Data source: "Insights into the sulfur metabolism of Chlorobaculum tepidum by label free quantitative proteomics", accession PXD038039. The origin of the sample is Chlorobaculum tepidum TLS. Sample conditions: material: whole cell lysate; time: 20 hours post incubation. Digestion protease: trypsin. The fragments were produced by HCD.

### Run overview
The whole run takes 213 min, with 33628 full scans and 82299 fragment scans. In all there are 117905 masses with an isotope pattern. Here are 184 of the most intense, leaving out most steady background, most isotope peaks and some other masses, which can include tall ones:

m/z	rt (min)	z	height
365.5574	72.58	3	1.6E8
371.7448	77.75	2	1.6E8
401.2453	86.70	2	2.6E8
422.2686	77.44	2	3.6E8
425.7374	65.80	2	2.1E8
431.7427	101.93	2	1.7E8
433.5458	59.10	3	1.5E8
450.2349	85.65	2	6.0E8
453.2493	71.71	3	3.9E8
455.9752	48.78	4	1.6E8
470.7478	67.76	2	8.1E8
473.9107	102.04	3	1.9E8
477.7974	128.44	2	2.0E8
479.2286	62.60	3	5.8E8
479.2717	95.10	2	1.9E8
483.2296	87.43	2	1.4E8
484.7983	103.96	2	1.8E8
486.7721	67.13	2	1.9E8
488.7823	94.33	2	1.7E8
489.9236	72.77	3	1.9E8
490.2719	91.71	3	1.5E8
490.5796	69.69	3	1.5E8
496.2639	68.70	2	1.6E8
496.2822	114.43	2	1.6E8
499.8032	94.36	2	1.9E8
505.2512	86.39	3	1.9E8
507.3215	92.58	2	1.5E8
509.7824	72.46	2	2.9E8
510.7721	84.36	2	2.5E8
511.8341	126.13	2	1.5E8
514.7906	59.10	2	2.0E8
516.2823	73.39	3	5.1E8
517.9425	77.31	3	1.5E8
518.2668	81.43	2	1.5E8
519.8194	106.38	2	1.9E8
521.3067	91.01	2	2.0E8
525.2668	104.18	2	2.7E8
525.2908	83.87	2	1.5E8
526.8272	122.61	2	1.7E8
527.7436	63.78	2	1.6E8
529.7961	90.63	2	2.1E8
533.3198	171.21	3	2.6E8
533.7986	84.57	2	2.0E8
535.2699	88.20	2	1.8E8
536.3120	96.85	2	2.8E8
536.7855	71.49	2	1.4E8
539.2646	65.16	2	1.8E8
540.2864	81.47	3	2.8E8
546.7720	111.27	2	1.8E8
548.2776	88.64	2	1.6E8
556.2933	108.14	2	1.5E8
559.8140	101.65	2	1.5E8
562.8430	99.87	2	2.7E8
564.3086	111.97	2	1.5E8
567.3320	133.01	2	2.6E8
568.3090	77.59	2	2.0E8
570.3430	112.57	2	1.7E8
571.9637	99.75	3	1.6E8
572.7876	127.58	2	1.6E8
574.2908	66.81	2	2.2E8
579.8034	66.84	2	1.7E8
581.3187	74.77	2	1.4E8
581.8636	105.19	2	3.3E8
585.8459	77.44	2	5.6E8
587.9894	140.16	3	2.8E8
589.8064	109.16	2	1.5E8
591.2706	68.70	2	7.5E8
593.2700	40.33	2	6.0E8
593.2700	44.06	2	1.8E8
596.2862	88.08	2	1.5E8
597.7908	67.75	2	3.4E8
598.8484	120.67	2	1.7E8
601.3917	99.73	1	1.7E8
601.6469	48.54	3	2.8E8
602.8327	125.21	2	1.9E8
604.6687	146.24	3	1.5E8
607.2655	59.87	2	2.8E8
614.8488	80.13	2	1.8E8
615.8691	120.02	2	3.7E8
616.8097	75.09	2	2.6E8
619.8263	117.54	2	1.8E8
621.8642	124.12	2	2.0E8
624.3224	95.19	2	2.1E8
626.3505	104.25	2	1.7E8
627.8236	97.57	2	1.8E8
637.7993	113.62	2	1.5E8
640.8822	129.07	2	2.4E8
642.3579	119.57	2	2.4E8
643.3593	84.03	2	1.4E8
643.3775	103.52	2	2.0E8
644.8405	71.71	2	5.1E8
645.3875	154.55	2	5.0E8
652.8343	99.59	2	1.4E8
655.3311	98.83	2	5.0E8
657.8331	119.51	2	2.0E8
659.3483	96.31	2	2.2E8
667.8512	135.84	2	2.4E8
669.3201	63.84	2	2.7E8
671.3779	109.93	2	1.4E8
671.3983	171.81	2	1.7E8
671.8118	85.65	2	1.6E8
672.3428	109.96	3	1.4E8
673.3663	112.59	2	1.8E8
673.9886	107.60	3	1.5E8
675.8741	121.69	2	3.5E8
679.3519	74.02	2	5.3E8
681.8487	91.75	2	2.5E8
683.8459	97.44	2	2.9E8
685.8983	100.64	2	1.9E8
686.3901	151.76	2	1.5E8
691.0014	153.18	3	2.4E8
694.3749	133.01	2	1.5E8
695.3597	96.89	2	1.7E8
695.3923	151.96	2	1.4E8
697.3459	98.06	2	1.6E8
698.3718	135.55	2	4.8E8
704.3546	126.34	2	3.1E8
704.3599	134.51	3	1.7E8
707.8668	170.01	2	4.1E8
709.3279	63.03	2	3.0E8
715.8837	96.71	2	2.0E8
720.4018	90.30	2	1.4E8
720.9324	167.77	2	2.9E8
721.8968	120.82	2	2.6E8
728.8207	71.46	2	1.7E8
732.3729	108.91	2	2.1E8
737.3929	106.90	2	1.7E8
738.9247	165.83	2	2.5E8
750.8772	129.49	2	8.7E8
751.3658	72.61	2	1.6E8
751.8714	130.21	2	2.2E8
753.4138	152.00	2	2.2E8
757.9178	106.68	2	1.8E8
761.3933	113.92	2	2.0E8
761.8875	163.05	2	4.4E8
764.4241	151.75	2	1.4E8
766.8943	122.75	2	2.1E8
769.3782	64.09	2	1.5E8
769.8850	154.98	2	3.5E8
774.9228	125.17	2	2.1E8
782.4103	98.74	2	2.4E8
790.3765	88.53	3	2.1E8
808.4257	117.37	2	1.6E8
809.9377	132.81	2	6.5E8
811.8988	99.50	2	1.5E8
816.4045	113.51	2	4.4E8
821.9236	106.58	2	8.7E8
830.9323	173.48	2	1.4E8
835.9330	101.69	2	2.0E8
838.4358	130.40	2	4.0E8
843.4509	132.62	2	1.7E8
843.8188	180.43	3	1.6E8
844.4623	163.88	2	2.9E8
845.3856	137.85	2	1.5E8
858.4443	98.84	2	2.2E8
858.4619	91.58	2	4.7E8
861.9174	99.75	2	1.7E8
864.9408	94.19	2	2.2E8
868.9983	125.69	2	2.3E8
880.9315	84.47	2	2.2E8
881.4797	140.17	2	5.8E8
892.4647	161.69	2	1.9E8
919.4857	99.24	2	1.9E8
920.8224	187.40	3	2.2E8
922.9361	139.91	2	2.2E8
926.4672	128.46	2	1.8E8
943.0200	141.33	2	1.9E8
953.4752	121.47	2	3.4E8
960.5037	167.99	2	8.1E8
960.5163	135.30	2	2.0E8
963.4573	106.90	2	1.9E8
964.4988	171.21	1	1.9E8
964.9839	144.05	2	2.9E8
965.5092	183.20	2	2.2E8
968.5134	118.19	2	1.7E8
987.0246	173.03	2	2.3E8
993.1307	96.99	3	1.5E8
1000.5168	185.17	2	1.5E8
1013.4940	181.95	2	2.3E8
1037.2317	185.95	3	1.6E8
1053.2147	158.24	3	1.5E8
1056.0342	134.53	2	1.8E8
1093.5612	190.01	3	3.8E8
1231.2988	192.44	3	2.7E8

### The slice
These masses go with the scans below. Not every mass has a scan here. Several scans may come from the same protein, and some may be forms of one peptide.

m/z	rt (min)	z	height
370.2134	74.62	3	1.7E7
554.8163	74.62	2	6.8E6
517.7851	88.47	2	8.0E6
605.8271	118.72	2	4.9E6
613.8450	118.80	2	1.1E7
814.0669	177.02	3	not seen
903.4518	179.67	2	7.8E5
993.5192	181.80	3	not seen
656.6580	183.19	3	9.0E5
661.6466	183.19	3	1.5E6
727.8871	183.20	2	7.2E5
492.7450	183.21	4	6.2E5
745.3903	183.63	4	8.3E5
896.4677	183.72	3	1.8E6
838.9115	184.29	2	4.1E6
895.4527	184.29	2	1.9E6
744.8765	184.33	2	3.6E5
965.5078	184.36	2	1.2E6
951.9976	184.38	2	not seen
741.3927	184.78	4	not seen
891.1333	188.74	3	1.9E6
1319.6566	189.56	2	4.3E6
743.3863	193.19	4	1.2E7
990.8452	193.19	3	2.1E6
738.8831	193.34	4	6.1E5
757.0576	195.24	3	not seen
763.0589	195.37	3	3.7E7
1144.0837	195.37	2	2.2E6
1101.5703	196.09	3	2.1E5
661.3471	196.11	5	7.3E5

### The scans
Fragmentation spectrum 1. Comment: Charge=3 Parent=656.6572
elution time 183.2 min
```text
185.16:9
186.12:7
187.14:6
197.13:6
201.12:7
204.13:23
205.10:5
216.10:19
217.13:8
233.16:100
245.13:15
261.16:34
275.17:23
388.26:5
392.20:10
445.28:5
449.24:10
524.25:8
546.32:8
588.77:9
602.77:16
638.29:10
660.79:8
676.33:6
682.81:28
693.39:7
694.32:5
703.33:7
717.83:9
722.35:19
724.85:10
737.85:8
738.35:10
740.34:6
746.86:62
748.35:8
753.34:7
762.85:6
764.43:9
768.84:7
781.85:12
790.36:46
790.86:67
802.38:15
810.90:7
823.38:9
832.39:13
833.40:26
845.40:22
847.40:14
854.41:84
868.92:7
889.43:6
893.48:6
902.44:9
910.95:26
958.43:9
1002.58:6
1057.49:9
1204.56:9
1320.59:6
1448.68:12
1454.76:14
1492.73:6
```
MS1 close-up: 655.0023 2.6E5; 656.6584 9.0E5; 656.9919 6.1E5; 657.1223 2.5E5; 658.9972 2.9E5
Call: FLSQPFFVAEAFTGLAGK with a calcium ion in place of two protons (+37.947 Da) (unlocalised), probability 90%
From: ATP synthase subunit beta 2 (atpD2, Q8KAC9)
Labelled peaks: 186.12 (y(2)-H2O), 201.12 (LS internal), 204.13 (y(2)), 216.10 (SQ internal), 217.13 (PF-CO internal), 233.16 (a(2)), 245.13 (PF internal), 261.16 (b(2)), 275.17 (y(3)), 388.26 (y(4)), 392.20 (PFF internal), 445.28 (y(5)), 546.32 (y(6)), 693.39 (y(7)), 737.85 (y(14)-H2O++), 738.35 (y(14)-NH3++), 746.86 (y(14)++), 764.43 (y(8)), 802.38 (y(15)-NH3++), 810.90 (y(15)++), 845.40 (y(16)-H2O++), 854.41 (y(16)++), 902.44 (y(17)-NH3++), 910.95 (y(17)++), 1492.73 (y(14))

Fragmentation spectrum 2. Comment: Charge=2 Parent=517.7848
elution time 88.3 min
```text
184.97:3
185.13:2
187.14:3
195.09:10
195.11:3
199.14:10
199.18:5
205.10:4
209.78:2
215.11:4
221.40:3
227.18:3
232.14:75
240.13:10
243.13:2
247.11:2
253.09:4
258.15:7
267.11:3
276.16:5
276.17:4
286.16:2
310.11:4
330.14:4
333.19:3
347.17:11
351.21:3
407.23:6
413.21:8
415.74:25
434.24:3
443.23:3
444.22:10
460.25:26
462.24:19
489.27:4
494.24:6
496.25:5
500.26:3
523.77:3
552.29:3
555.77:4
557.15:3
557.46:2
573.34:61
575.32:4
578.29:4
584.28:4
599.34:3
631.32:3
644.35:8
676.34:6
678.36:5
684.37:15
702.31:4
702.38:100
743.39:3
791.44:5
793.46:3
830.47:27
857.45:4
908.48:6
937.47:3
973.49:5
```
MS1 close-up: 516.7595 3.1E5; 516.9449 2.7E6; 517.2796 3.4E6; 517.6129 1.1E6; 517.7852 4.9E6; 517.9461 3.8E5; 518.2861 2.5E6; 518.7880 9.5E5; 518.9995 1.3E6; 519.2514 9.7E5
Call: GFKEIIDGR, probability 99%
From: ATP synthase subunit beta 2 (atpD2, Q8KAC9)
Labelled peaks: 199.18 (II-CO internal), 205.10 (b(2)), 215.11 (y(2)-NH3), 227.18 (II internal), 232.14 (y(2)), 240.13 (KE-H2O internal), 243.13 (EI internal), 258.15 (KE internal), 276.17 (FK internal), 330.14 (y(3)-NH3), 333.19 (b(3)), 347.17 (y(3)), 407.23 (y(7)-NH3++), 415.74 (y(7)++), 434.24 (a(4)), 443.23 (y(4)-NH3), 444.22 (b(4)-H2O), 460.25 (y(4)), 462.24 (b(4)), 489.27 (y(8)++), 573.34 (y(5)), 575.32 (b(5)), 684.37 (y(6)-H2O), 702.38 (y(6)), 830.47 (y(7))

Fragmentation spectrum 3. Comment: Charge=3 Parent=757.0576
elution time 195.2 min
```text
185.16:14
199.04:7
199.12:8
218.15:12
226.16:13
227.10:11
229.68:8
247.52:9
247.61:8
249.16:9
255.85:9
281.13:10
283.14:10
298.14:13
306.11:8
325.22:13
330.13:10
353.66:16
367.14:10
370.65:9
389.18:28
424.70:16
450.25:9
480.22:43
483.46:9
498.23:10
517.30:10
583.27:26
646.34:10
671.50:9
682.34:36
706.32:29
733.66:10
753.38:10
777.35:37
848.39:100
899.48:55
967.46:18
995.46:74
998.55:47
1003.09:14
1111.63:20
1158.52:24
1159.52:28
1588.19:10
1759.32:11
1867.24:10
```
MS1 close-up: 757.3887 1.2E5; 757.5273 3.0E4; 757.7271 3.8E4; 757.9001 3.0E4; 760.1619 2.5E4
Call: HDNLPEAAFYLVGT(-h2o)IEEAVAK, probability 85%; or something unlisted, probability 15%
From: ATP synthase subunit beta 2 (atpD2, Q8KAC9)
Labelled peaks: 218.15 (y(2)), 227.10 (PE internal), 298.14 (PEA internal), 330.13 (EEA internal), 353.66 (b(6)++), 367.14 (b(3)), 389.18 (b(7)++), 424.70 (b(8)++), 450.25 (y(9)++), 480.22 (b(4)), 498.23 (b(9)++), 517.30 (y(5)), 646.34 (y(6)), 706.32 (b(6)), 777.35 (b(7)), 848.39 (b(8)), 899.48 (y(9)), 967.46 (a(9)), 995.46 (b(9)), 998.55 (y(10)), 1111.63 (y(11)), 1158.52 (b(10)), 1159.52 (b(10) isotope)

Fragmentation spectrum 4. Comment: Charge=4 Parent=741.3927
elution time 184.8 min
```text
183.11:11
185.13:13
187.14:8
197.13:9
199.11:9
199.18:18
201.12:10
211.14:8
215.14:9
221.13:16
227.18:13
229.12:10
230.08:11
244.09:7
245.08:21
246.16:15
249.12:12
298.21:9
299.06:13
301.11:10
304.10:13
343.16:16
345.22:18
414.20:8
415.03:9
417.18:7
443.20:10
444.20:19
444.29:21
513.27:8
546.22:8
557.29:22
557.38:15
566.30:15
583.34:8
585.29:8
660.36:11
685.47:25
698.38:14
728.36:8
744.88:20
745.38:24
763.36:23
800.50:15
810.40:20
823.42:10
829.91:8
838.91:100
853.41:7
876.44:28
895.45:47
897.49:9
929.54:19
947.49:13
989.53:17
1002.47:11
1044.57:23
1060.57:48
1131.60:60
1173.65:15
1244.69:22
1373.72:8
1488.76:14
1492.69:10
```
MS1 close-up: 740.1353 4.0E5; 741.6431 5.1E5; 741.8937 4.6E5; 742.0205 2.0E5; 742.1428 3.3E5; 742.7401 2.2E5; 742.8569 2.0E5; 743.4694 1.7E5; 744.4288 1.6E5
Call: YKDLQDIIAILGMDELSDEDKLVVAR, probability 99%
From: ATP synthase subunit beta 2 (atpD2, Q8KAC9)
Labelled peaks: 183.11 (LS-H2O internal), 185.13 (IA internal), 199.18 (II-CO internal), 201.12 (LS internal), 227.18 (II internal), 229.12 (DL internal), 244.09 (QD internal), 245.08 (DE internal), 246.16 (y(2)), 298.21 (IIA internal), 304.10 (GMD internal), 345.22 (y(3)), 417.18 (LGMD internal), 444.29 (y(4)), 557.38 (y(5)), 566.30 (y(10)++), 685.47 (y(6)), 744.88 (y(13)++), 745.38 (y(13)++ isotope), 763.36 (b(6)), 800.50 (y(7)), 810.40 (y(14)++), 829.91 (y(15)-H2O++), 838.91 (y(15)++), 876.44 (b(7)), 895.45 (y(16)++), 929.54 (y(8)), 989.53 (b(8)), 1044.57 (y(9)), 1060.57 (b(9)), 1131.60 (y(10)), 1173.65 (b(10)), 1244.69 (y(11)), 1373.72 (y(12)), 1488.76 (y(13))

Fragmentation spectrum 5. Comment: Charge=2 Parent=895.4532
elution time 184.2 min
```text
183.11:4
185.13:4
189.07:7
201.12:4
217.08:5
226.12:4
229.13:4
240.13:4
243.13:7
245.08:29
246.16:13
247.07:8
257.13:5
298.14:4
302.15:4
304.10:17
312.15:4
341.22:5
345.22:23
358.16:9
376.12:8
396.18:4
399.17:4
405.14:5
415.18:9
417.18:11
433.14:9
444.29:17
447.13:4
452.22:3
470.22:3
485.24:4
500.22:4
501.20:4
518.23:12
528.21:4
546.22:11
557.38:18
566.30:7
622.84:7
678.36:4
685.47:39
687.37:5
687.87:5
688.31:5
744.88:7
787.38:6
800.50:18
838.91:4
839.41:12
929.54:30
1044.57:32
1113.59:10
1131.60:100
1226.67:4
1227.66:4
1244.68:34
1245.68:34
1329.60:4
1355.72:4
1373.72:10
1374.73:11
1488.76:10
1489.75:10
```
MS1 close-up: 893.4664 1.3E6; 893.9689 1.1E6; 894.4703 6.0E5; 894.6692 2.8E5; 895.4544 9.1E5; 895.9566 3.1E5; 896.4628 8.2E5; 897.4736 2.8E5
Against scan 4, the neutral mass is about 1172.65 Da lighter. The peaks in common include that scan's y(9), y(10), y(10)++, y(11), y(12), y(13), y(13)++ and y(15)++.
Call: LGMDELSDEDKLVVAR, probability 99%
From: ATP synthase subunit beta 2 (atpD2, Q8KAC9)
Labelled peaks: 183.11 (LS-H2O internal), 189.07 (GM internal), 201.12 (LS internal), 217.08 (DE-CO internal), 229.13 (y(2)-NH3), 243.13 (EL internal), 245.08 (DE internal), 246.16 (y(2)), 247.07 (MD internal), 302.15 (b(3)), 304.10 (GMD internal), 345.22 (y(3)), 358.16 (DEL internal), 376.12 (MDE internal), 399.17 (b(4)-H2O), 417.18 (b(4)), 433.14 (GMDE internal), 444.29 (y(4)), 447.13 (SDED internal), 518.23 (a(5)), 528.21 (b(5)-H2O), 546.22 (b(5)), 557.38 (y(5)), 566.30 (y(10)++), 622.84 (y(11)++), 678.36 (y(12)-H2O++), 685.47 (y(6)), 687.37 (y(12)++), 687.87 (y(12)++ isotope), 744.88 (y(13)++), 800.50 (y(7)), 838.91 (y(15)++), 929.54 (y(8)), 1044.57 (y(9)), 1113.59 (y(10)-H2O), 1131.60 (y(10)), 1226.67 (y(11)-H2O), 1227.66 (y(11)-NH3), 1244.68 (y(11)), 1245.68 (y(11) isotope), 1355.72 (y(12)-H2O), 1373.72 (y(12)), 1374.73 (y(12) isotope), 1488.76 (y(13)), 1489.75 (y(13) isotope)

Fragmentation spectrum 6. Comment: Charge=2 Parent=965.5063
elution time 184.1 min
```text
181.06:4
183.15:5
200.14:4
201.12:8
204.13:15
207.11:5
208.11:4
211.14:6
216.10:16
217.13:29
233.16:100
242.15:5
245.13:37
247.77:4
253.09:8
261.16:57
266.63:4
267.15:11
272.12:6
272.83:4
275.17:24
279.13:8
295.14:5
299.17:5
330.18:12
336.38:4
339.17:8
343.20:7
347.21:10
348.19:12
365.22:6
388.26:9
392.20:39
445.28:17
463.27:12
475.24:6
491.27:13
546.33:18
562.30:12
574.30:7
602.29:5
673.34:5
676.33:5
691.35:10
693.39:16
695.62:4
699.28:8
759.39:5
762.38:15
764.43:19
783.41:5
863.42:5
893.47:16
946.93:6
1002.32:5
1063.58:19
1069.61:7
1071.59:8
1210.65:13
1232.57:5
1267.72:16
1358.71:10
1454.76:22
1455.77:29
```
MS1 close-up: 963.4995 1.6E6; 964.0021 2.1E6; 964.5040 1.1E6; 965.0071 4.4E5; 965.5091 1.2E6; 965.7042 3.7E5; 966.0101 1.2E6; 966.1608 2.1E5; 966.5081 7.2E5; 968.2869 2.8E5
Compared with scan 1, the neutral mass is about 37.95 Da lighter. Shared peaks include that scan's b(2), y(2), y(3), y(4), y(5), y(6), y(7) and y(8). Moved by the same mass: scan 1's y(14) to 1454.76.
Call: FLSQPFFVAEAFTGLAGK, probability 99%
From: ATP synthase subunit beta 2 (atpD2, Q8KAC9)
Labelled peaks: 201.12 (LS internal), 204.13 (y(2)), 216.10 (SQ internal), 217.13 (PF-CO internal), 233.16 (a(2)), 242.15 (GLA internal), 245.13 (PF internal), 261.16 (b(2)), 267.15 (FF-CO internal), 272.12 (AEA internal), 275.17 (y(3)), 295.14 (FF internal), 330.18 (b(3)-H2O), 343.20 (TGLA internal), 348.19 (b(3)), 388.26 (y(4)), 392.20 (PFF internal), 445.28 (y(5)), 491.27 (PFFV internal), 546.33 (y(6)), 562.30 (PFFVA internal), 691.35 (PFFVAE internal), 693.39 (y(7)), 764.43 (y(8)), 783.41 (y(15)-NH3++), 893.47 (y(9)), 1063.58 (y(11)), 1210.65 (y(12)), 1454.76 (y(14)), 1455.77 (y(14) isotope)

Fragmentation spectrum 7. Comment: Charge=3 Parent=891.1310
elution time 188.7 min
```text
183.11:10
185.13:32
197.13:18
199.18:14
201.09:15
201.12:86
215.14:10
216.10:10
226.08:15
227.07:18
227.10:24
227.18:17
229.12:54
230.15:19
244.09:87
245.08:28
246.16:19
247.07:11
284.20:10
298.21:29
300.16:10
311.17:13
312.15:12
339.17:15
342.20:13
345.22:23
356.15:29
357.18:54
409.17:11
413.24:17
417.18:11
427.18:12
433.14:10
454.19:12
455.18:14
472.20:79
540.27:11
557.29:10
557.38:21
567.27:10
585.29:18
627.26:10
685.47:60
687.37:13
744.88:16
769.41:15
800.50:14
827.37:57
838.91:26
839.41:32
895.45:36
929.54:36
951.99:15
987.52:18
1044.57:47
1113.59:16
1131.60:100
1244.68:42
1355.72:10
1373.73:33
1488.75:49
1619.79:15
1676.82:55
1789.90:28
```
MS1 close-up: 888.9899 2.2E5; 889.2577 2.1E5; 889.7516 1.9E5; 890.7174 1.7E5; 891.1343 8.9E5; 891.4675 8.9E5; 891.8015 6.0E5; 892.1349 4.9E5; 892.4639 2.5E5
Against scan 4, this peptide measures about 291.17 Da lighter. The peaks in common include that scan's y(9), y(10), y(11), y(12), y(13), y(13)++, y(15)++ and y(16)++. Shifted by that mass: scan 4's b(9) to 769.41 (b(7) here).
Call: DLQDIIAILGMDELSDEDKLVVAR, probability 99%
From: ATP synthase subunit beta 2 (atpD2, Q8KAC9)
Labelled peaks: 185.13 (IA internal), 199.18 (II-CO internal), 201.12 (a(2)), 216.10 (QD-CO internal), 227.07 (DE-H2O internal), 227.18 (II internal), 229.12 (b(2)), 244.09 (QD internal), 245.08 (DE internal), 246.16 (y(2)), 247.07 (MD internal), 284.20 (ILG internal), 298.21 (IIA internal), 339.17 (b(3)-H2O), 342.20 (DII internal), 345.22 (y(3)), 357.18 (b(3)), 413.24 (DIIA internal), 417.18 (LGMD internal), 433.14 (GMDE internal), 454.19 (b(4)-H2O), 455.18 (b(4)-NH3), 472.20 (b(4)), 557.29 (a(5)), 557.38 (y(5)), 567.27 (b(5)-H2O), 585.29 (b(5)), 685.47 (y(6)), 687.37 (y(12)++), 744.88 (y(13)++), 769.41 (b(7)), 800.50 (y(7)), 838.91 (y(15)++), 839.41 (y(15)++ isotope), 895.45 (y(16)++), 929.54 (y(8)), 951.99 (y(17)++), 987.52 (y(18)++), 1044.57 (y(9)), 1113.59 (y(10)-H2O), 1131.60 (y(10)), 1244.68 (y(11)), 1355.72 (y(12)-H2O), 1373.73 (y(12)), 1488.75 (y(13)), 1619.79 (y(14)), 1676.82 (y(15)), 1789.90 (y(16))

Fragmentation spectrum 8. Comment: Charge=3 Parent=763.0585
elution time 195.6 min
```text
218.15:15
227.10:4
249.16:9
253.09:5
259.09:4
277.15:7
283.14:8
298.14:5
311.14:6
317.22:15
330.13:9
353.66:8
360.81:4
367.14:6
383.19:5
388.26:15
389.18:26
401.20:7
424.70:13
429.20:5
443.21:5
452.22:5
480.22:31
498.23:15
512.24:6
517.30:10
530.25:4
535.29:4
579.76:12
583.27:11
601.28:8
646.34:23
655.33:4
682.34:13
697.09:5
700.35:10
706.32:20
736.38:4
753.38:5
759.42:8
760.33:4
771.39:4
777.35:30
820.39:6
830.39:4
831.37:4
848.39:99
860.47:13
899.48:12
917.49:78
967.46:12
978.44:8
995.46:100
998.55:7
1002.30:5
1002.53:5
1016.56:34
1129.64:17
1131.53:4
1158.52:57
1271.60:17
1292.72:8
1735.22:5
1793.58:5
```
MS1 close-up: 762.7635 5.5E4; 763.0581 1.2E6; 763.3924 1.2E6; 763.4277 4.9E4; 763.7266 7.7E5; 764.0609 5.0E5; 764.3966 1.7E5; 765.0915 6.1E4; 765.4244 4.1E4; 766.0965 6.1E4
Relative to scan 3, the neutral mass is about 18.00 Da heavier. Shared peaks include that scan's b(8), b(8)++, b(9), b(9)++, b(10), y(2), y(5) and y(6). Shifted by that mass: that scan's y(9) to 917.49, y(10) to 1016.56, y(11) to 1129.64.
Call: HDNLPEAAFYLVGTIEEAVAK, probability 99%
From: ATP synthase subunit beta 2 (atpD2, Q8KAC9)
Labelled peaks: 218.15 (y(2)), 227.10 (PE internal), 249.16 (YL-CO internal), 253.09 (b(2)), 259.09 (EE internal), 277.15 (YL internal), 283.14 (FY-CO internal), 298.14 (PEA internal), 311.14 (FY internal), 317.22 (y(3)), 330.13 (EEA internal), 353.66 (b(6)++), 367.14 (b(3)), 388.26 (y(4)), 389.18 (b(7)++), 401.20 (GTIE internal), 424.70 (b(8)++), 429.20 (EEAV internal), 443.21 (IEEA internal), 452.22 (a(4)), 480.22 (b(4)), 498.23 (b(9)++), 517.30 (y(5)), 579.76 (b(10)++), 646.34 (y(6)), 706.32 (b(6)), 759.42 (y(7)), 777.35 (b(7)), 820.39 (a(8)), 848.39 (b(8)), 860.47 (y(8)), 899.48 (y(9)-H2O), 917.49 (y(9)), 967.46 (a(9)), 978.44 (b(9)-NH3), 995.46 (b(9)), 998.55 (y(10)-H2O), 1016.56 (y(10)), 1129.64 (y(11)), 1158.52 (b(10)), 1271.60 (b(11)), 1292.72 (y(12))

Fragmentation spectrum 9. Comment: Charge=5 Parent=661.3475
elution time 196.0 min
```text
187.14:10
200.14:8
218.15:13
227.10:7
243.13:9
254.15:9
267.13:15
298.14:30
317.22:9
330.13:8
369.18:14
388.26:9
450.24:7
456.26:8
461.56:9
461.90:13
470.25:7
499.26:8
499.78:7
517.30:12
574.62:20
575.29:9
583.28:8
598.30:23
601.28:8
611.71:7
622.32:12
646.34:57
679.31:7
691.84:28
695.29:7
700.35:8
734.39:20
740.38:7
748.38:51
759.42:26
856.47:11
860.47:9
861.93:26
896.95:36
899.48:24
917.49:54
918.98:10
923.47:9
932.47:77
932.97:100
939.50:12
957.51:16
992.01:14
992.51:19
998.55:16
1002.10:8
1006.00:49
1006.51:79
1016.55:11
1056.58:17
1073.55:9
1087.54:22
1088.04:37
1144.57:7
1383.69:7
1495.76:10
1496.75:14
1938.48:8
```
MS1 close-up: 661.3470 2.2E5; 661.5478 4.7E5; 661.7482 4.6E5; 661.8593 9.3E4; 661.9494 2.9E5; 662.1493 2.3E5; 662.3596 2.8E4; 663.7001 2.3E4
Relative to scan 8, this peptide measures about 1015.55 Da heavier. Recurring here: that scan's y(2), y(3), y(4), y(5), y(6), y(7), y(8) and y(9). Shifted by that mass, divided by the ion's charge: that scan's b(4) to 1495.76 (b(13) here), b(7)++ to 896.95 (b(16)++ here), b(8)++ to 932.47 (b(17)++ here), b(9)++ to 1006.00 (b(18)++ here), b(10)++ to 1087.54 (b(19)++ here).
Call: GFKEIIDGRHDNLPEAAFYLVGTIEEAVAK, probability 99%
From: ATP synthase subunit beta 2 (atpD2, Q8KAC9)
Labelled peaks: 200.14 (y(2)-H2O), 218.15 (y(2)), 227.10 (PE internal), 243.13 (EI internal), 298.14 (PEA internal), 317.22 (y(3)), 330.13 (EEA internal), 369.18 (PEAA internal), 388.26 (y(4)), 450.24 (y(9)-H2O++), 461.56 (b(12)+++), 461.90 (b(12)+++ isotope), 499.26 (b(13)+++), 499.78 (b(9)-H2O++), 517.30 (y(5)), 574.62 (b(15)+++), 598.30 (b(16)+++), 646.34 (y(6)), 679.31 (PEAAFY internal), 691.84 (b(12)++), 748.38 (b(13)++), 759.42 (y(7)), 860.47 (y(8)), 896.95 (b(16)++), 899.48 (y(9)-H2O), 917.49 (y(9)), 923.47 (b(17)-H2O++), 932.47 (b(17)++), 932.97 (b(17)++ isotope), 998.55 (b(9)-H2O), 1006.00 (b(18)++), 1006.51 (b(18)++ isotope), 1016.55 (b(9)), 1087.54 (b(19)++), 1088.04 (b(19)++ isotope), 1495.76 (b(13)), 1496.75 (b(13) isotope)

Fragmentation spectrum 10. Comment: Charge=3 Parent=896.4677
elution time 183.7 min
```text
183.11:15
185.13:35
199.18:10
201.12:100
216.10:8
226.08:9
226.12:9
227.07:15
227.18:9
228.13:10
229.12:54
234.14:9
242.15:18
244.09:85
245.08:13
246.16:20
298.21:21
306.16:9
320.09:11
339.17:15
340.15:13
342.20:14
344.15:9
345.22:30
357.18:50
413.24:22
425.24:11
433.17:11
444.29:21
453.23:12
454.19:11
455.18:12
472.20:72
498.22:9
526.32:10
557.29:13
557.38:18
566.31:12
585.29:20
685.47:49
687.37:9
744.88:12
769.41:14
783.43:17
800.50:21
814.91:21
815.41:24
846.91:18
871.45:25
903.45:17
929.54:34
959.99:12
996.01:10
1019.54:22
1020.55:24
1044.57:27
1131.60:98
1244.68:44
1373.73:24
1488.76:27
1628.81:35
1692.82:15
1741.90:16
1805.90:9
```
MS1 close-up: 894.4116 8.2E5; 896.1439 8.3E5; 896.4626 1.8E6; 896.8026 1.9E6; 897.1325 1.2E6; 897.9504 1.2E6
Relative to scan 7, the neutral mass is about 16.01 Da heavier. Shared peaks include that scan's y(8), y(9), y(10), y(11), y(12), y(12)++, y(13) and y(13)++. Moved by the same mass, divided by the ion's charge: that scan's y(15) to 1692.82, y(15)++ to 846.91, y(16) to 1805.90, y(16)++ to 903.45, y(17)++ to 959.99.
Call: DLQDIIAILGM(ox)DELSDEDKLVVAR, probability 99%
From: ATP synthase subunit beta 2 (atpD2, Q8KAC9)
Labelled peaks: 185.13 (IA internal), 199.18 (II-CO internal), 201.12 (a(2)), 216.10 (QD-CO internal), 227.07 (DE-H2O internal), 227.18 (II internal), 229.12 (b(2)), 242.15 (LQ internal), 244.09 (QD internal), 245.08 (DE internal), 246.16 (y(2)), 298.21 (IIA internal), 320.09 (GM(ox)D internal), 339.17 (b(3)-H2O), 340.15 (b(3)-NH3), 342.20 (DII internal), 345.22 (y(3)), 357.18 (b(3)), 413.24 (DIIA internal), 433.17 (LGM(ox)D internal), 444.29 (y(4)), 454.19 (b(4)-H2O), 455.18 (b(4)-NH3), 472.20 (b(4)), 557.29 (y(10)-H2O++), 557.38 (y(5)), 566.31 (y(10)++), 585.29 (b(5)), 685.47 (y(6)), 687.37 (y(12)++), 744.88 (y(13)++), 769.41 (b(7)), 800.50 (y(7)), 814.91 (y(15)-CH4SO++), 815.41 (y(15)-CH4SO++ isotope), 846.91 (y(15)++), 871.45 (y(16)-CH4SO++), 903.45 (y(16)++), 929.54 (y(8)), 959.99 (y(17)++), 1044.57 (y(9)), 1131.60 (y(10)), 1244.68 (y(11)), 1373.73 (y(12)), 1488.76 (y(13)), 1628.81 (y(15)-CH4SO), 1692.82 (y(15)), 1741.90 (y(16)-CH4SO), 1805.90 (y(16))

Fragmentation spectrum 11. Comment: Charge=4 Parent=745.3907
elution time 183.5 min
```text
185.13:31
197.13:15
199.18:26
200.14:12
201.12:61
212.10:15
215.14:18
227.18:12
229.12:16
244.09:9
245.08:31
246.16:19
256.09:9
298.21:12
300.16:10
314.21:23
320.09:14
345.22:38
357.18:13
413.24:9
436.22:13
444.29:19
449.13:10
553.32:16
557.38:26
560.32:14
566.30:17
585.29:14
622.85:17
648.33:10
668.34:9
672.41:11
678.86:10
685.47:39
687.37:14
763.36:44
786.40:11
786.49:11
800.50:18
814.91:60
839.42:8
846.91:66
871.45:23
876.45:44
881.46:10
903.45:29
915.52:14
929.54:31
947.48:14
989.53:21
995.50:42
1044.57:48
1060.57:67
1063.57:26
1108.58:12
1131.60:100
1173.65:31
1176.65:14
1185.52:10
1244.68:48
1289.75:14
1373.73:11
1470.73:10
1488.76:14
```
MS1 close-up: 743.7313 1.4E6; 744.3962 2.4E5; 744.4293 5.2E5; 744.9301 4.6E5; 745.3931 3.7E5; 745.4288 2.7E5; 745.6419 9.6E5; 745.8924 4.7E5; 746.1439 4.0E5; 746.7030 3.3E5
Compared with scan 4, the neutral mass is about 15.99 Da heavier. The peaks in common include scan 4's y(7), y(8), y(9), y(10), y(10)++, y(11), y(12) and y(13). Moved by the same mass, divided by the ion's charge: scan 4's y(15)++ to 846.91, y(16)++ to 903.45.
Call: YKDLQDIIAILGM(ox)DELSDEDKLVVAR, probability 99%
From: ATP synthase subunit beta 2 (atpD2, Q8KAC9)
Labelled peaks: 185.13 (IA internal), 199.18 (II-CO internal), 201.12 (LS internal), 227.18 (II internal), 229.12 (DL internal), 244.09 (QD internal), 245.08 (DE internal), 246.16 (y(2)), 298.21 (IIA internal), 320.09 (GM(ox)D internal), 345.22 (y(3)), 357.18 (DLQ internal), 413.24 (DIIA internal), 444.29 (y(4)), 449.13 (GM(ox)DE internal), 557.38 (y(5)), 566.30 (y(10)++), 622.85 (y(11)++), 648.33 (b(5)), 678.86 (y(12)-NH3++), 685.47 (y(6)), 687.37 (y(12)++), 763.36 (b(6)), 800.50 (y(7)), 814.91 (y(15)-CH4SO++), 846.91 (y(15)++), 871.45 (y(16)-CH4SO++), 876.45 (b(7)), 903.45 (y(16)++), 929.54 (y(8)), 989.53 (b(8)), 995.50 (y(18)++), 1044.57 (y(9)), 1060.57 (b(9)), 1131.60 (y(10)), 1173.65 (b(10)), 1244.68 (y(11)), 1373.73 (y(12)), 1488.76 (y(13))

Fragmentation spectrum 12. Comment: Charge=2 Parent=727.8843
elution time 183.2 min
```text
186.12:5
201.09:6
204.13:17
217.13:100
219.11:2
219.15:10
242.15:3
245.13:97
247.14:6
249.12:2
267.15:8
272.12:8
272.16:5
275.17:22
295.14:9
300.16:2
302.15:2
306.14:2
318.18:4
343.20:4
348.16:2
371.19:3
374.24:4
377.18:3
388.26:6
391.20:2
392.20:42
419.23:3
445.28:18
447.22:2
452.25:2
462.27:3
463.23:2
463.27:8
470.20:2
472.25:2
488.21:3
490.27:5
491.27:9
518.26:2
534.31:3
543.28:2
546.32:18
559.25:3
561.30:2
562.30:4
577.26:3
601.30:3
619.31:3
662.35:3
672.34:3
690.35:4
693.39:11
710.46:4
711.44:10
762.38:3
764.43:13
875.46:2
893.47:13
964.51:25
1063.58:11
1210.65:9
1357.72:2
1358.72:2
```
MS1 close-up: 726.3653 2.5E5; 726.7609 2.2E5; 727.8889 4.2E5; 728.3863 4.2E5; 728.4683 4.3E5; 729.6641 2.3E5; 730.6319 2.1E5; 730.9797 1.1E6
Against scan 6, this peptide measures about 475.24 Da lighter. Recurring here: that scan's y(4), y(5), y(6), y(7), y(8), y(9), y(11) and y(12).
Call: PFFVAEAFTGLAGK, probability 99%
From: ATP synthase subunit beta 2 (atpD2, Q8KAC9)
Labelled peaks: 186.12 (y(2)-H2O), 201.09 (AE internal), 204.13 (y(2)), 217.13 (a(2)), 219.11 (AF internal), 219.15 (FV-CO internal), 242.15 (GLA internal), 245.13 (b(2)), 247.14 (FV internal), 249.12 (FT internal), 267.15 (FF-CO internal), 272.12 (AEA internal), 272.16 (TGL internal), 275.17 (y(3)), 295.14 (FF internal), 300.16 (VAE internal), 306.14 (FTG internal), 318.18 (FVA internal), 343.20 (TGLA internal), 348.16 (EAF internal), 371.19 (VAEA internal), 377.18 (AFTG internal), 388.26 (y(4)), 392.20 (b(3)), 419.23 (FTGL internal), 445.28 (y(5)), 447.22 (FVAE internal), 463.27 (a(4)), 491.27 (b(4)), 534.31 (a(5)), 546.32 (y(6)), 562.30 (b(5)), 693.39 (y(7)), 762.38 (b(7)), 764.43 (y(8)), 875.46 (y(9)-H2O), 893.47 (y(9)), 964.51 (y(10)), 1063.58 (y(11)), 1210.65 (y(12)), 1357.72 (y(13)), 1358.72 (y(13) isotope)

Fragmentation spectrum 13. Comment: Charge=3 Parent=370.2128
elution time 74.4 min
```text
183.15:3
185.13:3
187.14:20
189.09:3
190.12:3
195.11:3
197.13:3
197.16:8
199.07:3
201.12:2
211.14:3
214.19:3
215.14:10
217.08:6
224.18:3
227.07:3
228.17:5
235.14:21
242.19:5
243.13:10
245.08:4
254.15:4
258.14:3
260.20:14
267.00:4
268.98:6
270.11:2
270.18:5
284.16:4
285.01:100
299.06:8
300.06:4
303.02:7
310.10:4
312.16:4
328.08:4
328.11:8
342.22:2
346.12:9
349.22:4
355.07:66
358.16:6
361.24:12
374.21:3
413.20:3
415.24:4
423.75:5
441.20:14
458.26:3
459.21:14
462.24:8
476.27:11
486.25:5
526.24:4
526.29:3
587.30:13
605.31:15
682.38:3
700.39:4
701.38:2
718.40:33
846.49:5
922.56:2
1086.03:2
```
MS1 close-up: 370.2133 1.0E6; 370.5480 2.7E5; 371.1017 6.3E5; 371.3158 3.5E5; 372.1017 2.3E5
Call: YVKLEDTIK, probability 99%
From: ATP synthase subunit beta 2 (atpD2, Q8KAC9)
Labelled peaks: 235.14 (a(2)), 242.19 (y(2)-H2O), 260.20 (y(2)), 328.11 (EDT-H2O internal), 346.12 (EDT internal), 358.16 (LED internal), 361.24 (y(3)), 374.21 (b(3)-NH3), 415.24 (y(7)-NH3++), 423.75 (y(7)++), 458.26 (y(4)-H2O), 459.21 (LEDT internal), 476.27 (y(4)), 486.25 (KLED internal), 587.30 (y(5)-H2O), 605.31 (y(5)), 700.39 (y(6)-H2O), 718.40 (y(6)), 846.49 (y(7))

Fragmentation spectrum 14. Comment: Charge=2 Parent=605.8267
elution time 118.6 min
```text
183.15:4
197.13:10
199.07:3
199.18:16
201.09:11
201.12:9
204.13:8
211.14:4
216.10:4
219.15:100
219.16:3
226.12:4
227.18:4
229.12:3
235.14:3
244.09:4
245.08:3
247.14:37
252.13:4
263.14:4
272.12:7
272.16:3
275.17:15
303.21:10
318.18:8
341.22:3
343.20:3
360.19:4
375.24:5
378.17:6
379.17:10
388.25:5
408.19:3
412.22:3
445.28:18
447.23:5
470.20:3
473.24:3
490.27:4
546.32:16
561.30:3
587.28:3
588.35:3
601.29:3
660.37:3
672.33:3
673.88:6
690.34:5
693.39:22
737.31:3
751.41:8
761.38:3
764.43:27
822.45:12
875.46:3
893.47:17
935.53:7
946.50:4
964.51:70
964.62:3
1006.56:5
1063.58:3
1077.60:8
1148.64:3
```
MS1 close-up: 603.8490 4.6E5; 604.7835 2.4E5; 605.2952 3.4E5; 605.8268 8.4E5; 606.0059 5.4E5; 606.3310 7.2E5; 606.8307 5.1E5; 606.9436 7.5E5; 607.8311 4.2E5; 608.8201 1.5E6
Against scan 12, this peptide measures about 244.12 Da lighter. The peaks in common include that scan's y(4), y(5), y(6), y(7), y(8), y(9), y(10) and y(11). Moved by the same mass: scan 12's b(4) to 247.14 (b(2) here), b(5) to 318.18 (b(3) here).
Call: FVAEAFTGLAGK, probability 99%
From: ATP synthase subunit beta 2 (atpD2, Q8KAC9)
Labelled peaks: 201.09 (AE internal), 204.13 (y(2)), 219.15 (a(2)), 247.14 (b(2)), 272.12 (AEA internal), 272.16 (TGL internal), 275.17 (y(3)), 318.18 (b(3)), 343.20 (TGLA internal), 388.25 (y(4)), 445.28 (y(5)), 447.23 (b(4)), 546.32 (y(6)), 693.39 (y(7)), 764.43 (y(8)), 875.46 (y(9)-H2O), 893.47 (y(9)), 946.50 (y(10)-H2O), 964.51 (y(10)), 1063.58 (y(11))

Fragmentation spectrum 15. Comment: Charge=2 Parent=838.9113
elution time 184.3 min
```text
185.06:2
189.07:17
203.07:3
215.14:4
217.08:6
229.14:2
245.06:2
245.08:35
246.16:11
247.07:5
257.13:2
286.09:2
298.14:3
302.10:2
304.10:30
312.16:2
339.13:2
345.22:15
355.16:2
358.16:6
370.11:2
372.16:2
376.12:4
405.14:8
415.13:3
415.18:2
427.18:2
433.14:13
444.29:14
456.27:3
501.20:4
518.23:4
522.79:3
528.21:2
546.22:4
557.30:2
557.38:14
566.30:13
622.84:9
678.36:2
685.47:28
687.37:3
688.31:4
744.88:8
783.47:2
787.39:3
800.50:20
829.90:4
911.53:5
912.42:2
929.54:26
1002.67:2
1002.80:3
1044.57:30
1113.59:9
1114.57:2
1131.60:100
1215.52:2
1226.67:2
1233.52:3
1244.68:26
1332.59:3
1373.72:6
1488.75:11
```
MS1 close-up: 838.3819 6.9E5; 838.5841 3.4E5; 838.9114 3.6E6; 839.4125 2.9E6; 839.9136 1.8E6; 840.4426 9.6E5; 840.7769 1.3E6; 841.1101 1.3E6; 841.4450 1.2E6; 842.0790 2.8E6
Compared with scan 5, the neutral mass is about 113.08 Da lighter. The two peak together, so the shorter may have broken off the longer in the ion source. The peaks in common include that scan's y(10), y(10)++, y(11), y(11)++, y(12), y(12)++, y(13) and y(13)++. Moved by the same mass: scan 5's b(3) to 189.07 (b(2) here), b(4) to 304.10 (b(3) here), b(5) to 433.14 (b(4) here).
Call: GMDELSDEDKLVVAR, probability 99%
From: ATP synthase subunit beta 2 (atpD2, Q8KAC9)
Labelled peaks: 185.06 (SD-H2O internal), 189.07 (b(2)), 203.07 (SD internal), 217.08 (DE-CO internal), 245.08 (DE internal), 246.16 (y(2)), 247.07 (MD internal), 286.09 (b(3)-H2O), 304.10 (b(3)), 345.22 (y(3)), 358.16 (DEL internal), 376.12 (MDE internal), 405.14 (a(4)), 415.13 (b(4)-H2O), 433.14 (b(4)), 444.29 (y(4)), 456.27 (y(8)-H2O++), 518.23 (a(5)), 522.79 (y(9)++), 528.21 (b(5)-H2O), 546.22 (b(5)), 557.30 (y(10)-H2O++), 557.38 (y(5)), 566.30 (y(10)++), 622.84 (y(11)++), 678.36 (y(12)-H2O++), 685.47 (y(6)), 687.37 (y(12)++), 744.88 (y(13)++), 783.47 (y(7)-NH3), 800.50 (y(7)), 829.90 (prec-H2O++), 911.53 (y(8)-H2O), 929.54 (y(8)), 1044.57 (y(9)), 1113.59 (y(10)-H2O), 1114.57 (y(10)-NH3), 1131.60 (y(10)), 1215.52 (b(11)-H2O), 1226.67 (y(11)-H2O), 1233.52 (b(11)), 1244.68 (y(11)), 1332.59 (b(12)), 1373.72 (y(12)), 1488.75 (y(13))

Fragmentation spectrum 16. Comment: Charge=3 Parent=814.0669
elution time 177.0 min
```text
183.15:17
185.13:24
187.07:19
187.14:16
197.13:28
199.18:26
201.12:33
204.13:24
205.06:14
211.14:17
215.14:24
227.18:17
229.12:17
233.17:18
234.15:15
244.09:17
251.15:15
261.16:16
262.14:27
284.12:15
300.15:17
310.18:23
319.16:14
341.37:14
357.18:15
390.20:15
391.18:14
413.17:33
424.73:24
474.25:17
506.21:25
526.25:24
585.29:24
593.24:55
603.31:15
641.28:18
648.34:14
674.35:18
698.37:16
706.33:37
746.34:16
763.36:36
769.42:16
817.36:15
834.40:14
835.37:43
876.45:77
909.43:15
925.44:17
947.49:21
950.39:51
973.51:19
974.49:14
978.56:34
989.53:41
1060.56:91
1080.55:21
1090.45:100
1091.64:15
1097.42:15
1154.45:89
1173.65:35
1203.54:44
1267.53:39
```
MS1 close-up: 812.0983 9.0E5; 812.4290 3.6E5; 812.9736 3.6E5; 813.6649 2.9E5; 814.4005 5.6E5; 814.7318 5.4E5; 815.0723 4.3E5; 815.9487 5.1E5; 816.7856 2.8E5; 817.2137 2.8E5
Against scan 11, the neutral mass is about 538.35 Da lighter. The peaks in common include that scan's b(5), b(6), b(7), b(8), b(9) and b(10). Shifted by that mass: that scan's y(7) to 262.14 (y(2) here), y(8) to 391.18 (y(3) here), y(9) to 506.21 (y(4) here), y(10) to 593.24 (y(5) here), y(11) to 706.33 (y(6) here).
Call: YKDLQDIIAILGM(ox)DELSDEDK, probability 99%
From: ATP synthase subunit beta 2 (atpD2, Q8KAC9)
Labelled peaks: 185.13 (IA internal), 199.18 (II-CO internal), 201.12 (LS internal), 205.06 (GM(ox) internal), 227.18 (II internal), 229.12 (DL internal), 244.09 (QD internal), 262.14 (y(2)), 357.18 (DLQ internal), 391.18 (y(3)), 506.21 (y(4)), 593.24 (y(5)), 648.34 (b(5)), 706.33 (y(6)), 746.34 (b(6)-NH3), 763.36 (b(6)), 817.36 (y(7)-H2O), 835.37 (y(7)), 876.45 (b(7)), 950.39 (y(8)), 989.53 (b(8)), 1060.56 (b(9)), 1090.45 (y(10)-CH4SO), 1097.42 (y(9)), 1154.45 (y(10)), 1173.65 (b(10)), 1203.54 (y(11)-CH4SO), 1267.53 (y(11))

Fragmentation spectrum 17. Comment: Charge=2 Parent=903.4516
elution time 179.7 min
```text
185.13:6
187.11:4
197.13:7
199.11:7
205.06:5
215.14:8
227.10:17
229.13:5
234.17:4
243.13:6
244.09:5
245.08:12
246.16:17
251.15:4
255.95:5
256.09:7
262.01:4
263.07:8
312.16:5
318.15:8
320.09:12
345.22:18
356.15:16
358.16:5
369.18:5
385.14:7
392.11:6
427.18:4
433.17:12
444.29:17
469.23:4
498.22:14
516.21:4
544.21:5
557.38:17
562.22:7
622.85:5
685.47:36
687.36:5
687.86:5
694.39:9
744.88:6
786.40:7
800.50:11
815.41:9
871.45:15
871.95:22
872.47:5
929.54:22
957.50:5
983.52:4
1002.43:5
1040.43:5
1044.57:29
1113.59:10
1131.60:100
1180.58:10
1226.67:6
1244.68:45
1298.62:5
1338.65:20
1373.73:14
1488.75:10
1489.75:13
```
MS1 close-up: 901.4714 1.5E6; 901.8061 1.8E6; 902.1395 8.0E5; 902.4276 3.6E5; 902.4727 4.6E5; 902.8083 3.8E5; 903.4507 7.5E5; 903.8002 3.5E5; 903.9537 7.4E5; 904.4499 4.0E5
Compared with scan 5, the neutral mass is about 16.00 Da heavier. The peaks in common include that scan's y(9), y(10), y(11), y(11)++, y(12), y(12)++, y(13) and y(13)++. Moved by the same mass: scan 5's b(3) to 318.15, b(4) to 433.17.
Call: LGM(ox)DELSDEDKLVVAR, probability 99%
From: ATP synthase subunit beta 2 (atpD2, Q8KAC9)
Labelled peaks: 205.06 (GM(ox) internal), 215.14 (EL-CO internal), 229.13 (y(2)-NH3), 243.13 (EL internal), 245.08 (DE internal), 246.16 (y(2)), 263.07 (M(ox)D internal), 318.15 (b(3)), 320.09 (GM(ox)D internal), 345.22 (y(3)), 358.16 (DEL internal), 369.18 (b(4)-CH4SO), 392.11 (M(ox)DE internal), 433.17 (b(4)), 444.29 (y(4)), 498.22 (b(5)-CH4SO), 544.21 (b(5)-H2O), 557.38 (y(5)), 622.85 (y(11)++), 685.47 (y(6)), 687.36 (y(12)++), 687.86 (y(12)++ isotope), 744.88 (y(13)++), 800.50 (y(7)), 871.45 (prec-CH4SO++), 871.95 (prec-CH4SO++ isotope), 929.54 (y(8)), 1044.57 (y(9)), 1113.59 (y(10)-H2O), 1131.60 (y(10)), 1226.67 (y(11)-H2O), 1244.68 (y(11)), 1373.73 (y(12)), 1488.75 (y(13)), 1489.75 (y(13) isotope)

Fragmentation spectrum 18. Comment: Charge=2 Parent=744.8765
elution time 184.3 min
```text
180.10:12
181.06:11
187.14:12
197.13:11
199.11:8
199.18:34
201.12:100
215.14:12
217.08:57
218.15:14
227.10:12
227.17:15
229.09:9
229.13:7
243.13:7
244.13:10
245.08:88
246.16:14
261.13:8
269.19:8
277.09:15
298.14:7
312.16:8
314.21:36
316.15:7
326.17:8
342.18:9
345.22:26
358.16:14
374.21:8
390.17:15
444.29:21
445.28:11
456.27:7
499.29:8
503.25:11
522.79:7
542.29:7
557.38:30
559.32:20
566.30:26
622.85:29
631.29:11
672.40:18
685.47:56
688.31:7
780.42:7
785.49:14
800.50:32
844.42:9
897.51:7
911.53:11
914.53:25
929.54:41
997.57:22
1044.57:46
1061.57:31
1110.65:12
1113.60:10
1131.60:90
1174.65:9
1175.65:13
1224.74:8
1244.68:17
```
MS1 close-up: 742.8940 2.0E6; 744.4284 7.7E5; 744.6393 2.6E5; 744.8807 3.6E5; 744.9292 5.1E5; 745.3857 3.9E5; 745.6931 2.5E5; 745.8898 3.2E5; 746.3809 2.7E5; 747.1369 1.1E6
Relative to scan 15, this peptide measures about 188.07 Da lighter. The peaks in common include scan 15's y(7), y(8), y(9), y(9)++, y(10), y(10)++, y(11) and y(11)++. Moved by the same mass: that scan's b(4) to 245.08 (b(2) here), b(5) to 358.16 (b(3) here).
Call: DELSDEDKLVVAR, probability 90%
From: ATP synthase subunit beta 2 (atpD2, Q8KAC9)
Labelled peaks: 201.12 (LS internal), 215.14 (EL-CO internal), 217.08 (a(2)), 229.13 (y(2)-NH3), 243.13 (EL internal), 244.13 (DK internal), 245.08 (b(2)), 246.16 (y(2)), 298.14 (LSD-H2O internal), 316.15 (LSD internal), 345.22 (y(3)), 358.16 (b(3)), 444.29 (y(4)), 456.27 (y(8)-H2O++), 522.79 (y(9)++), 557.38 (y(5)), 566.30 (y(10)++), 622.85 (y(11)++), 685.47 (y(6)), 800.50 (y(7)), 911.53 (y(8)-H2O), 929.54 (y(8)), 1044.57 (y(9)), 1113.60 (y(10)-H2O), 1131.60 (y(10)), 1244.68 (y(11))

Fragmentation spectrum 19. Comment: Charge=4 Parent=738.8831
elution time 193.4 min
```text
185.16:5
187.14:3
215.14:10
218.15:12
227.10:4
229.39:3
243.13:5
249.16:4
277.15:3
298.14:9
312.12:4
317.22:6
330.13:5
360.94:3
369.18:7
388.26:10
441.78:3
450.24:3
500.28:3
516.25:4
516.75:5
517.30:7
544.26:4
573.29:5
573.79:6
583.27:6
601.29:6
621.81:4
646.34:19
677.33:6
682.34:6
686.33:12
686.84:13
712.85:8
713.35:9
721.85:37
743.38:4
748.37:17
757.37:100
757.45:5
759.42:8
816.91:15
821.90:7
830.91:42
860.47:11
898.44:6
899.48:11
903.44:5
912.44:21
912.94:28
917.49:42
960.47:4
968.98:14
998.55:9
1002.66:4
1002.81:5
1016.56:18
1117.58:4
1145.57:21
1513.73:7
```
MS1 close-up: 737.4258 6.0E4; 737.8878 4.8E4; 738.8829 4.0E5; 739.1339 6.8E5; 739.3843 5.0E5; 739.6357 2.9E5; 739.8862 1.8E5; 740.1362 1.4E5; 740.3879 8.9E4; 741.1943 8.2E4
Call: EIID(-h2o)GRHDNLPEAAFYLVGTIEEAVAK, probability 40%; or EIIDGRHD(-h2o)NLPEAAFYLVGTIEEAVAK, probability 40%; or something unlisted, probability 20%
Too few site-determining ions to place the modification firmly.
From: ATP synthase subunit beta 2 (atpD2, Q8KAC9)
Labelled peaks for the leading candidate: 215.14 (a(2)), 218.15 (y(2)), 227.10 (PE internal), 243.13 (b(2)), 249.16 (YL-CO internal), 277.15 (YL internal), 298.14 (PEA internal), 312.12 (EEA-H2O internal), 317.22 (y(3)), 330.13 (EEA internal), 369.18 (PEAA internal), 388.26 (y(4)), 450.24 (y(9)-H2O++), 516.25 (PEAAF internal), 516.75 (b(9)++), 517.30 (y(5)), 573.29 (b(10)++), 573.79 (b(10)++ isotope), 621.81 (b(11)++), 646.34 (y(6)), 677.33 (b(12)-H2O++), 686.33 (b(12)++), 686.84 (b(12)++ isotope), 712.85 (b(13)-H2O++), 713.35 (b(13)-H2O++ isotope), 721.85 (b(13)++), 748.37 (b(14)-H2O++), 757.37 (b(14)++), 759.42 (y(7)), 821.90 (b(15)-H2O++), 830.91 (b(15)++), 860.47 (y(8)), 899.48 (y(9)-H2O), 903.44 (b(16)-H2O++), 912.44 (b(16)++), 912.94 (b(16)++ isotope), 917.49 (y(9)), 960.47 (b(17)-NH3++), 968.98 (b(17)++), 998.55 (y(10)-H2O), 1016.56 (y(10)), 1117.58 (a(10)), 1145.57 (b(10)), 1513.73 (b(14))

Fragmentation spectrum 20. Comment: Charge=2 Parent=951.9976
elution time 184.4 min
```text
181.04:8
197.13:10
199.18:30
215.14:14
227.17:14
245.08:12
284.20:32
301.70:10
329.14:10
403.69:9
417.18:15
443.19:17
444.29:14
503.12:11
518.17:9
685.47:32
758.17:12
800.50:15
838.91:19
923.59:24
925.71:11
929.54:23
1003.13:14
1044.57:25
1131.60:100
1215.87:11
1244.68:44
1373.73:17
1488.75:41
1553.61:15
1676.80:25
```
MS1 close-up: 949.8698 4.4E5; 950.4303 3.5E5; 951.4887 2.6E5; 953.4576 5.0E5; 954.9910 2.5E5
Relative to scan 5, the neutral mass is about 113.09 Da heavier. Recurring here: scan 5's y(7), y(8), y(9), y(10), y(11), y(12), y(13) and y(15)++.
Call: ILGMDELSDEDKLVVAR, probability 99%
From: ATP synthase subunit beta 2 (atpD2, Q8KAC9)
Labelled peaks: 199.18 (a(2)), 227.17 (b(2)), 245.08 (DE internal), 284.20 (b(3)), 417.18 (LGMD internal), 444.29 (y(4)), 685.47 (y(6)), 800.50 (y(7)), 838.91 (y(15)++), 929.54 (y(8)), 1044.57 (y(9)), 1131.60 (y(10)), 1244.68 (y(11)), 1373.73 (y(12)), 1488.75 (y(13)), 1676.80 (y(15))

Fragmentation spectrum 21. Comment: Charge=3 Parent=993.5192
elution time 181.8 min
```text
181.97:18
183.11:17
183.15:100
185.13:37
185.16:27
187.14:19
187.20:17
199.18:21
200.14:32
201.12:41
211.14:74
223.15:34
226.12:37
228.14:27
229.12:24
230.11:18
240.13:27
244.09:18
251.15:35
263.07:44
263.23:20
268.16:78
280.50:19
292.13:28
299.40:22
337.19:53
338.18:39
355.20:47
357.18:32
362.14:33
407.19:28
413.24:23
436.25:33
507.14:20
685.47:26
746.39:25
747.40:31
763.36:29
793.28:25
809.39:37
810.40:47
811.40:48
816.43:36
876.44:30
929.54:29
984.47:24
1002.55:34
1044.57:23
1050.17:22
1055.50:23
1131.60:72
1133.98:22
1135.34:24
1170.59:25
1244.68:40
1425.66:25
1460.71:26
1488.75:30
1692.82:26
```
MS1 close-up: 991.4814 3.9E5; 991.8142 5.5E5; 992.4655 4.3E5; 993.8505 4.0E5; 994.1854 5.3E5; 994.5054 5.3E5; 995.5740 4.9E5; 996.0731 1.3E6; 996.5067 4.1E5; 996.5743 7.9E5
Same neutral mass as scan 11, in a different charge state, but 2 min earlier. Recurring here: scan 11's b(6), b(7), y(6), y(8), y(9), y(10), y(11) and y(13).
Call: YKDLQDIIAILGM(ox)DELSDEDKLVVAR, probability 90%
From: ATP synthase subunit beta 2 (atpD2, Q8KAC9)
Labelled peaks: 407.19 (b(3)), 685.47 (y(6)), 763.36 (b(6)), 809.39 (y(14)-H2O++), 876.44 (b(7)), 929.54 (y(8)), 1044.57 (y(9)), 1131.60 (y(10)), 1244.68 (y(11)), 1488.75 (y(13)), 1692.82 (y(15))

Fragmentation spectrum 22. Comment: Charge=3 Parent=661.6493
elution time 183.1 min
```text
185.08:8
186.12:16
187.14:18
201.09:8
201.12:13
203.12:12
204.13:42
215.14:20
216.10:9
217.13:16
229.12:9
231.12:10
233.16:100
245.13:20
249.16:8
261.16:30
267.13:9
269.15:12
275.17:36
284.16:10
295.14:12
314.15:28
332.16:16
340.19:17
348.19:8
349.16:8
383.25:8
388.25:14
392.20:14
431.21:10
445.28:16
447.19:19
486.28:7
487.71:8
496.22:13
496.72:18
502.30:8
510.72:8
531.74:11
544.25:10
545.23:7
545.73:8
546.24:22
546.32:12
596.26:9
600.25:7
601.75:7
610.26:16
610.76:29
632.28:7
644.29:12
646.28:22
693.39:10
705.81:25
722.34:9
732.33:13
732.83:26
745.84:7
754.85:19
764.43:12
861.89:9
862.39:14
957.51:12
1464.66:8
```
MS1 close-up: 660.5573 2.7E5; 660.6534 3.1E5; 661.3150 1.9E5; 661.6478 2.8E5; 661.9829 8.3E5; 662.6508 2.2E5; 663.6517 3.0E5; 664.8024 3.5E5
Against scan 6, this peptide measures about 52.93 Da heavier. The peaks in common include scan 6's b(3), y(2), y(3), y(4), y(5), y(6), y(7) and y(8).
Call: FLSQPFFVAEAFTGLAGK + an iron(III) ion in place of three protons (+52.911 Da) (site open), probability 90%
From: ATP synthase subunit beta 2 (atpD2, Q8KAC9)
Labelled peaks: 186.12 (y(2)-H2O), 204.13 (y(2)), 233.16 (a(2)), 261.16 (b(2)), 275.17 (y(3)), 348.19 (b(3)), 388.25 (y(4)), 392.20 (PFF internal), 445.28 (y(5)), 546.32 (y(6)), 632.28 (y(12)++), 693.39 (y(7)), 705.81 (y(13)++), 764.43 (y(8)), 861.89 (y(16)++), 862.39 (y(16)++ isotope)

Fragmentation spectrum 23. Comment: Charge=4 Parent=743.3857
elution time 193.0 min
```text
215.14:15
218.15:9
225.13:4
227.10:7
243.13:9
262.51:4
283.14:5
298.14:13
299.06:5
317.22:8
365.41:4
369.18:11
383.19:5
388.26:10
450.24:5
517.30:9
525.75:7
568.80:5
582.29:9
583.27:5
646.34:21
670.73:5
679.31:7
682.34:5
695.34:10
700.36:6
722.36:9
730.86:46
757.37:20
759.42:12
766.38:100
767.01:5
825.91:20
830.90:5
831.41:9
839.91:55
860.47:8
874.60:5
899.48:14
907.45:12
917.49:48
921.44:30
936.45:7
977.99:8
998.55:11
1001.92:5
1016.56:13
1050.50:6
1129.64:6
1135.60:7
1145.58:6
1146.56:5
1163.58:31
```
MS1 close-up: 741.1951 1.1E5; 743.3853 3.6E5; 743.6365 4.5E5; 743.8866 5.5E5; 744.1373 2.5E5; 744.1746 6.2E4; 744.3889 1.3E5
Against scan 9, this peptide measures about 332.19 Da lighter. Recurring here: scan 9's y(2), y(3), y(4), y(5), y(6), y(7), y(8) and y(9). Shifted by that mass, divided by the ion's charge: scan 9's b(12)++ to 525.75 (b(9)++ here), b(13) to 1163.58 (b(10) here), b(13)++ to 582.29 (b(10)++ here), b(16)++ to 730.86 (b(13)++ here), b(17)++ to 766.38 (b(14)++ here).
Call: EIIDGRHDNLPEAAFYLVGTIEEAVAK, probability 99%
From: ATP synthase subunit beta 2 (atpD2, Q8KAC9)
Labelled peaks: 215.14 (a(2)), 218.15 (y(2)), 227.10 (PE internal), 243.13 (b(2)), 298.14 (PEA internal), 317.22 (y(3)), 369.18 (PEAA internal), 388.26 (y(4)), 450.24 (y(9)-H2O++), 517.30 (y(5)), 525.75 (b(9)++), 582.29 (b(10)++), 646.34 (y(6)), 679.31 (PEAAFY internal), 695.34 (b(12)++), 730.86 (b(13)++), 757.37 (b(14)-H2O++), 759.42 (y(7)), 766.38 (b(14)++), 830.90 (b(15)-H2O++), 831.41 (b(15)-H2O++ isotope), 839.91 (b(15)++), 860.47 (y(8)), 899.48 (y(9)-H2O), 917.49 (y(9)), 921.44 (b(16)++), 936.45 (b(8)), 977.99 (b(17)++), 998.55 (y(10)-H2O), 1016.56 (y(10)), 1050.50 (b(9)), 1129.64 (y(11)), 1145.58 (b(10)-H2O), 1146.56 (b(10)-NH3), 1163.58 (b(10))

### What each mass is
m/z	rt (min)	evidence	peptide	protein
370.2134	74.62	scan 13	YVKLEDTIK	atpD2
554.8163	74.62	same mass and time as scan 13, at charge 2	YVKLEDTIK	atpD2
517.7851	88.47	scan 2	GFKEIIDGR	atpD2
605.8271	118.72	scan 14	FVAEAFTGLAGK	atpD2
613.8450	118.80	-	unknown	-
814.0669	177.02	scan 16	YKDLQDIIAILGM(ox)DELSDEDK	atpD2
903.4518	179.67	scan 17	LGM(ox)DELSDEDKLVVAR	atpD2
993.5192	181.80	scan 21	YKDLQDIIAILGM(ox)DELSDEDKLVVAR	atpD2
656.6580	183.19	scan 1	FLSQPFFVAEAFTGLAGK + a calcium ion in place of two protons (+37.947 Da) (site open)	atpD2
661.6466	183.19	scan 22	FLSQPFFVAEAFTGLAGK, carrying an iron(III) ion in place of three protons (+52.911 Da) at an undetermined site	atpD2
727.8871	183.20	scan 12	PFFVAEAFTGLAGK	atpD2
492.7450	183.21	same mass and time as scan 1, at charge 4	FLSQPFFVAEAFTGLAGK, carrying a calcium ion in place of two protons (+37.947 Da) at an undetermined site	atpD2
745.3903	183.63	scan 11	YKDLQDIIAILGM(ox)DELSDEDKLVVAR	atpD2
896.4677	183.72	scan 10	DLQDIIAILGM(ox)DELSDEDKLVVAR	atpD2
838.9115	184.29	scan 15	GMDELSDEDKLVVAR	atpD2
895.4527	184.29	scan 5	LGMDELSDEDKLVVAR	atpD2
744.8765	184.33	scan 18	DELSDEDKLVVAR	atpD2
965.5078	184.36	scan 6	FLSQPFFVAEAFTGLAGK	atpD2
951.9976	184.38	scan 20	ILGMDELSDEDKLVVAR	atpD2
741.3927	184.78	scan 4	YKDLQDIIAILGMDELSDEDKLVVAR	atpD2
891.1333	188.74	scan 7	DLQDIIAILGMDELSDEDKLVVAR	atpD2
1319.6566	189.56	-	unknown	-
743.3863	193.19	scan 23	EIIDGRHDNLPEAAFYLVGTIEEAVAK	atpD2
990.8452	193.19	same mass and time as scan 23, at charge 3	EIIDGRHDNLPEAAFYLVGTIEEAVAK	atpD2
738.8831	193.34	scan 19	EIID(-h2o)GRHDNLPEAAFYLVGTIEEAVAK (site uncertain)	atpD2
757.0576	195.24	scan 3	HDNLPEAAFYLVGT(-h2o)IEEAVAK	atpD2
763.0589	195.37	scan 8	HDNLPEAAFYLVGTIEEAVAK	atpD2
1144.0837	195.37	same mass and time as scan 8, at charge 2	HDNLPEAAFYLVGTIEEAVAK	atpD2
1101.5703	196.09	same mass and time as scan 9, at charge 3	GFKEIIDGRHDNLPEAAFYLVGTIEEAVAK	atpD2
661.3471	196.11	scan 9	GFKEIIDGRHDNLPEAAFYLVGTIEEAVAK	atpD2

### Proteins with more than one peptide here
- Scans 1, 2, 3, 4, 5, 6, 7, 8, 9, 10, 11, 12, 13, 14, 15, 16, 17, 18, 19, 20, 21, 22 and 23: 15 peptides of ATP synthase subunit beta 2 (atpD2, Q8KAC9). These scans cover residues 370-395 and 402-458 of its 462 residues.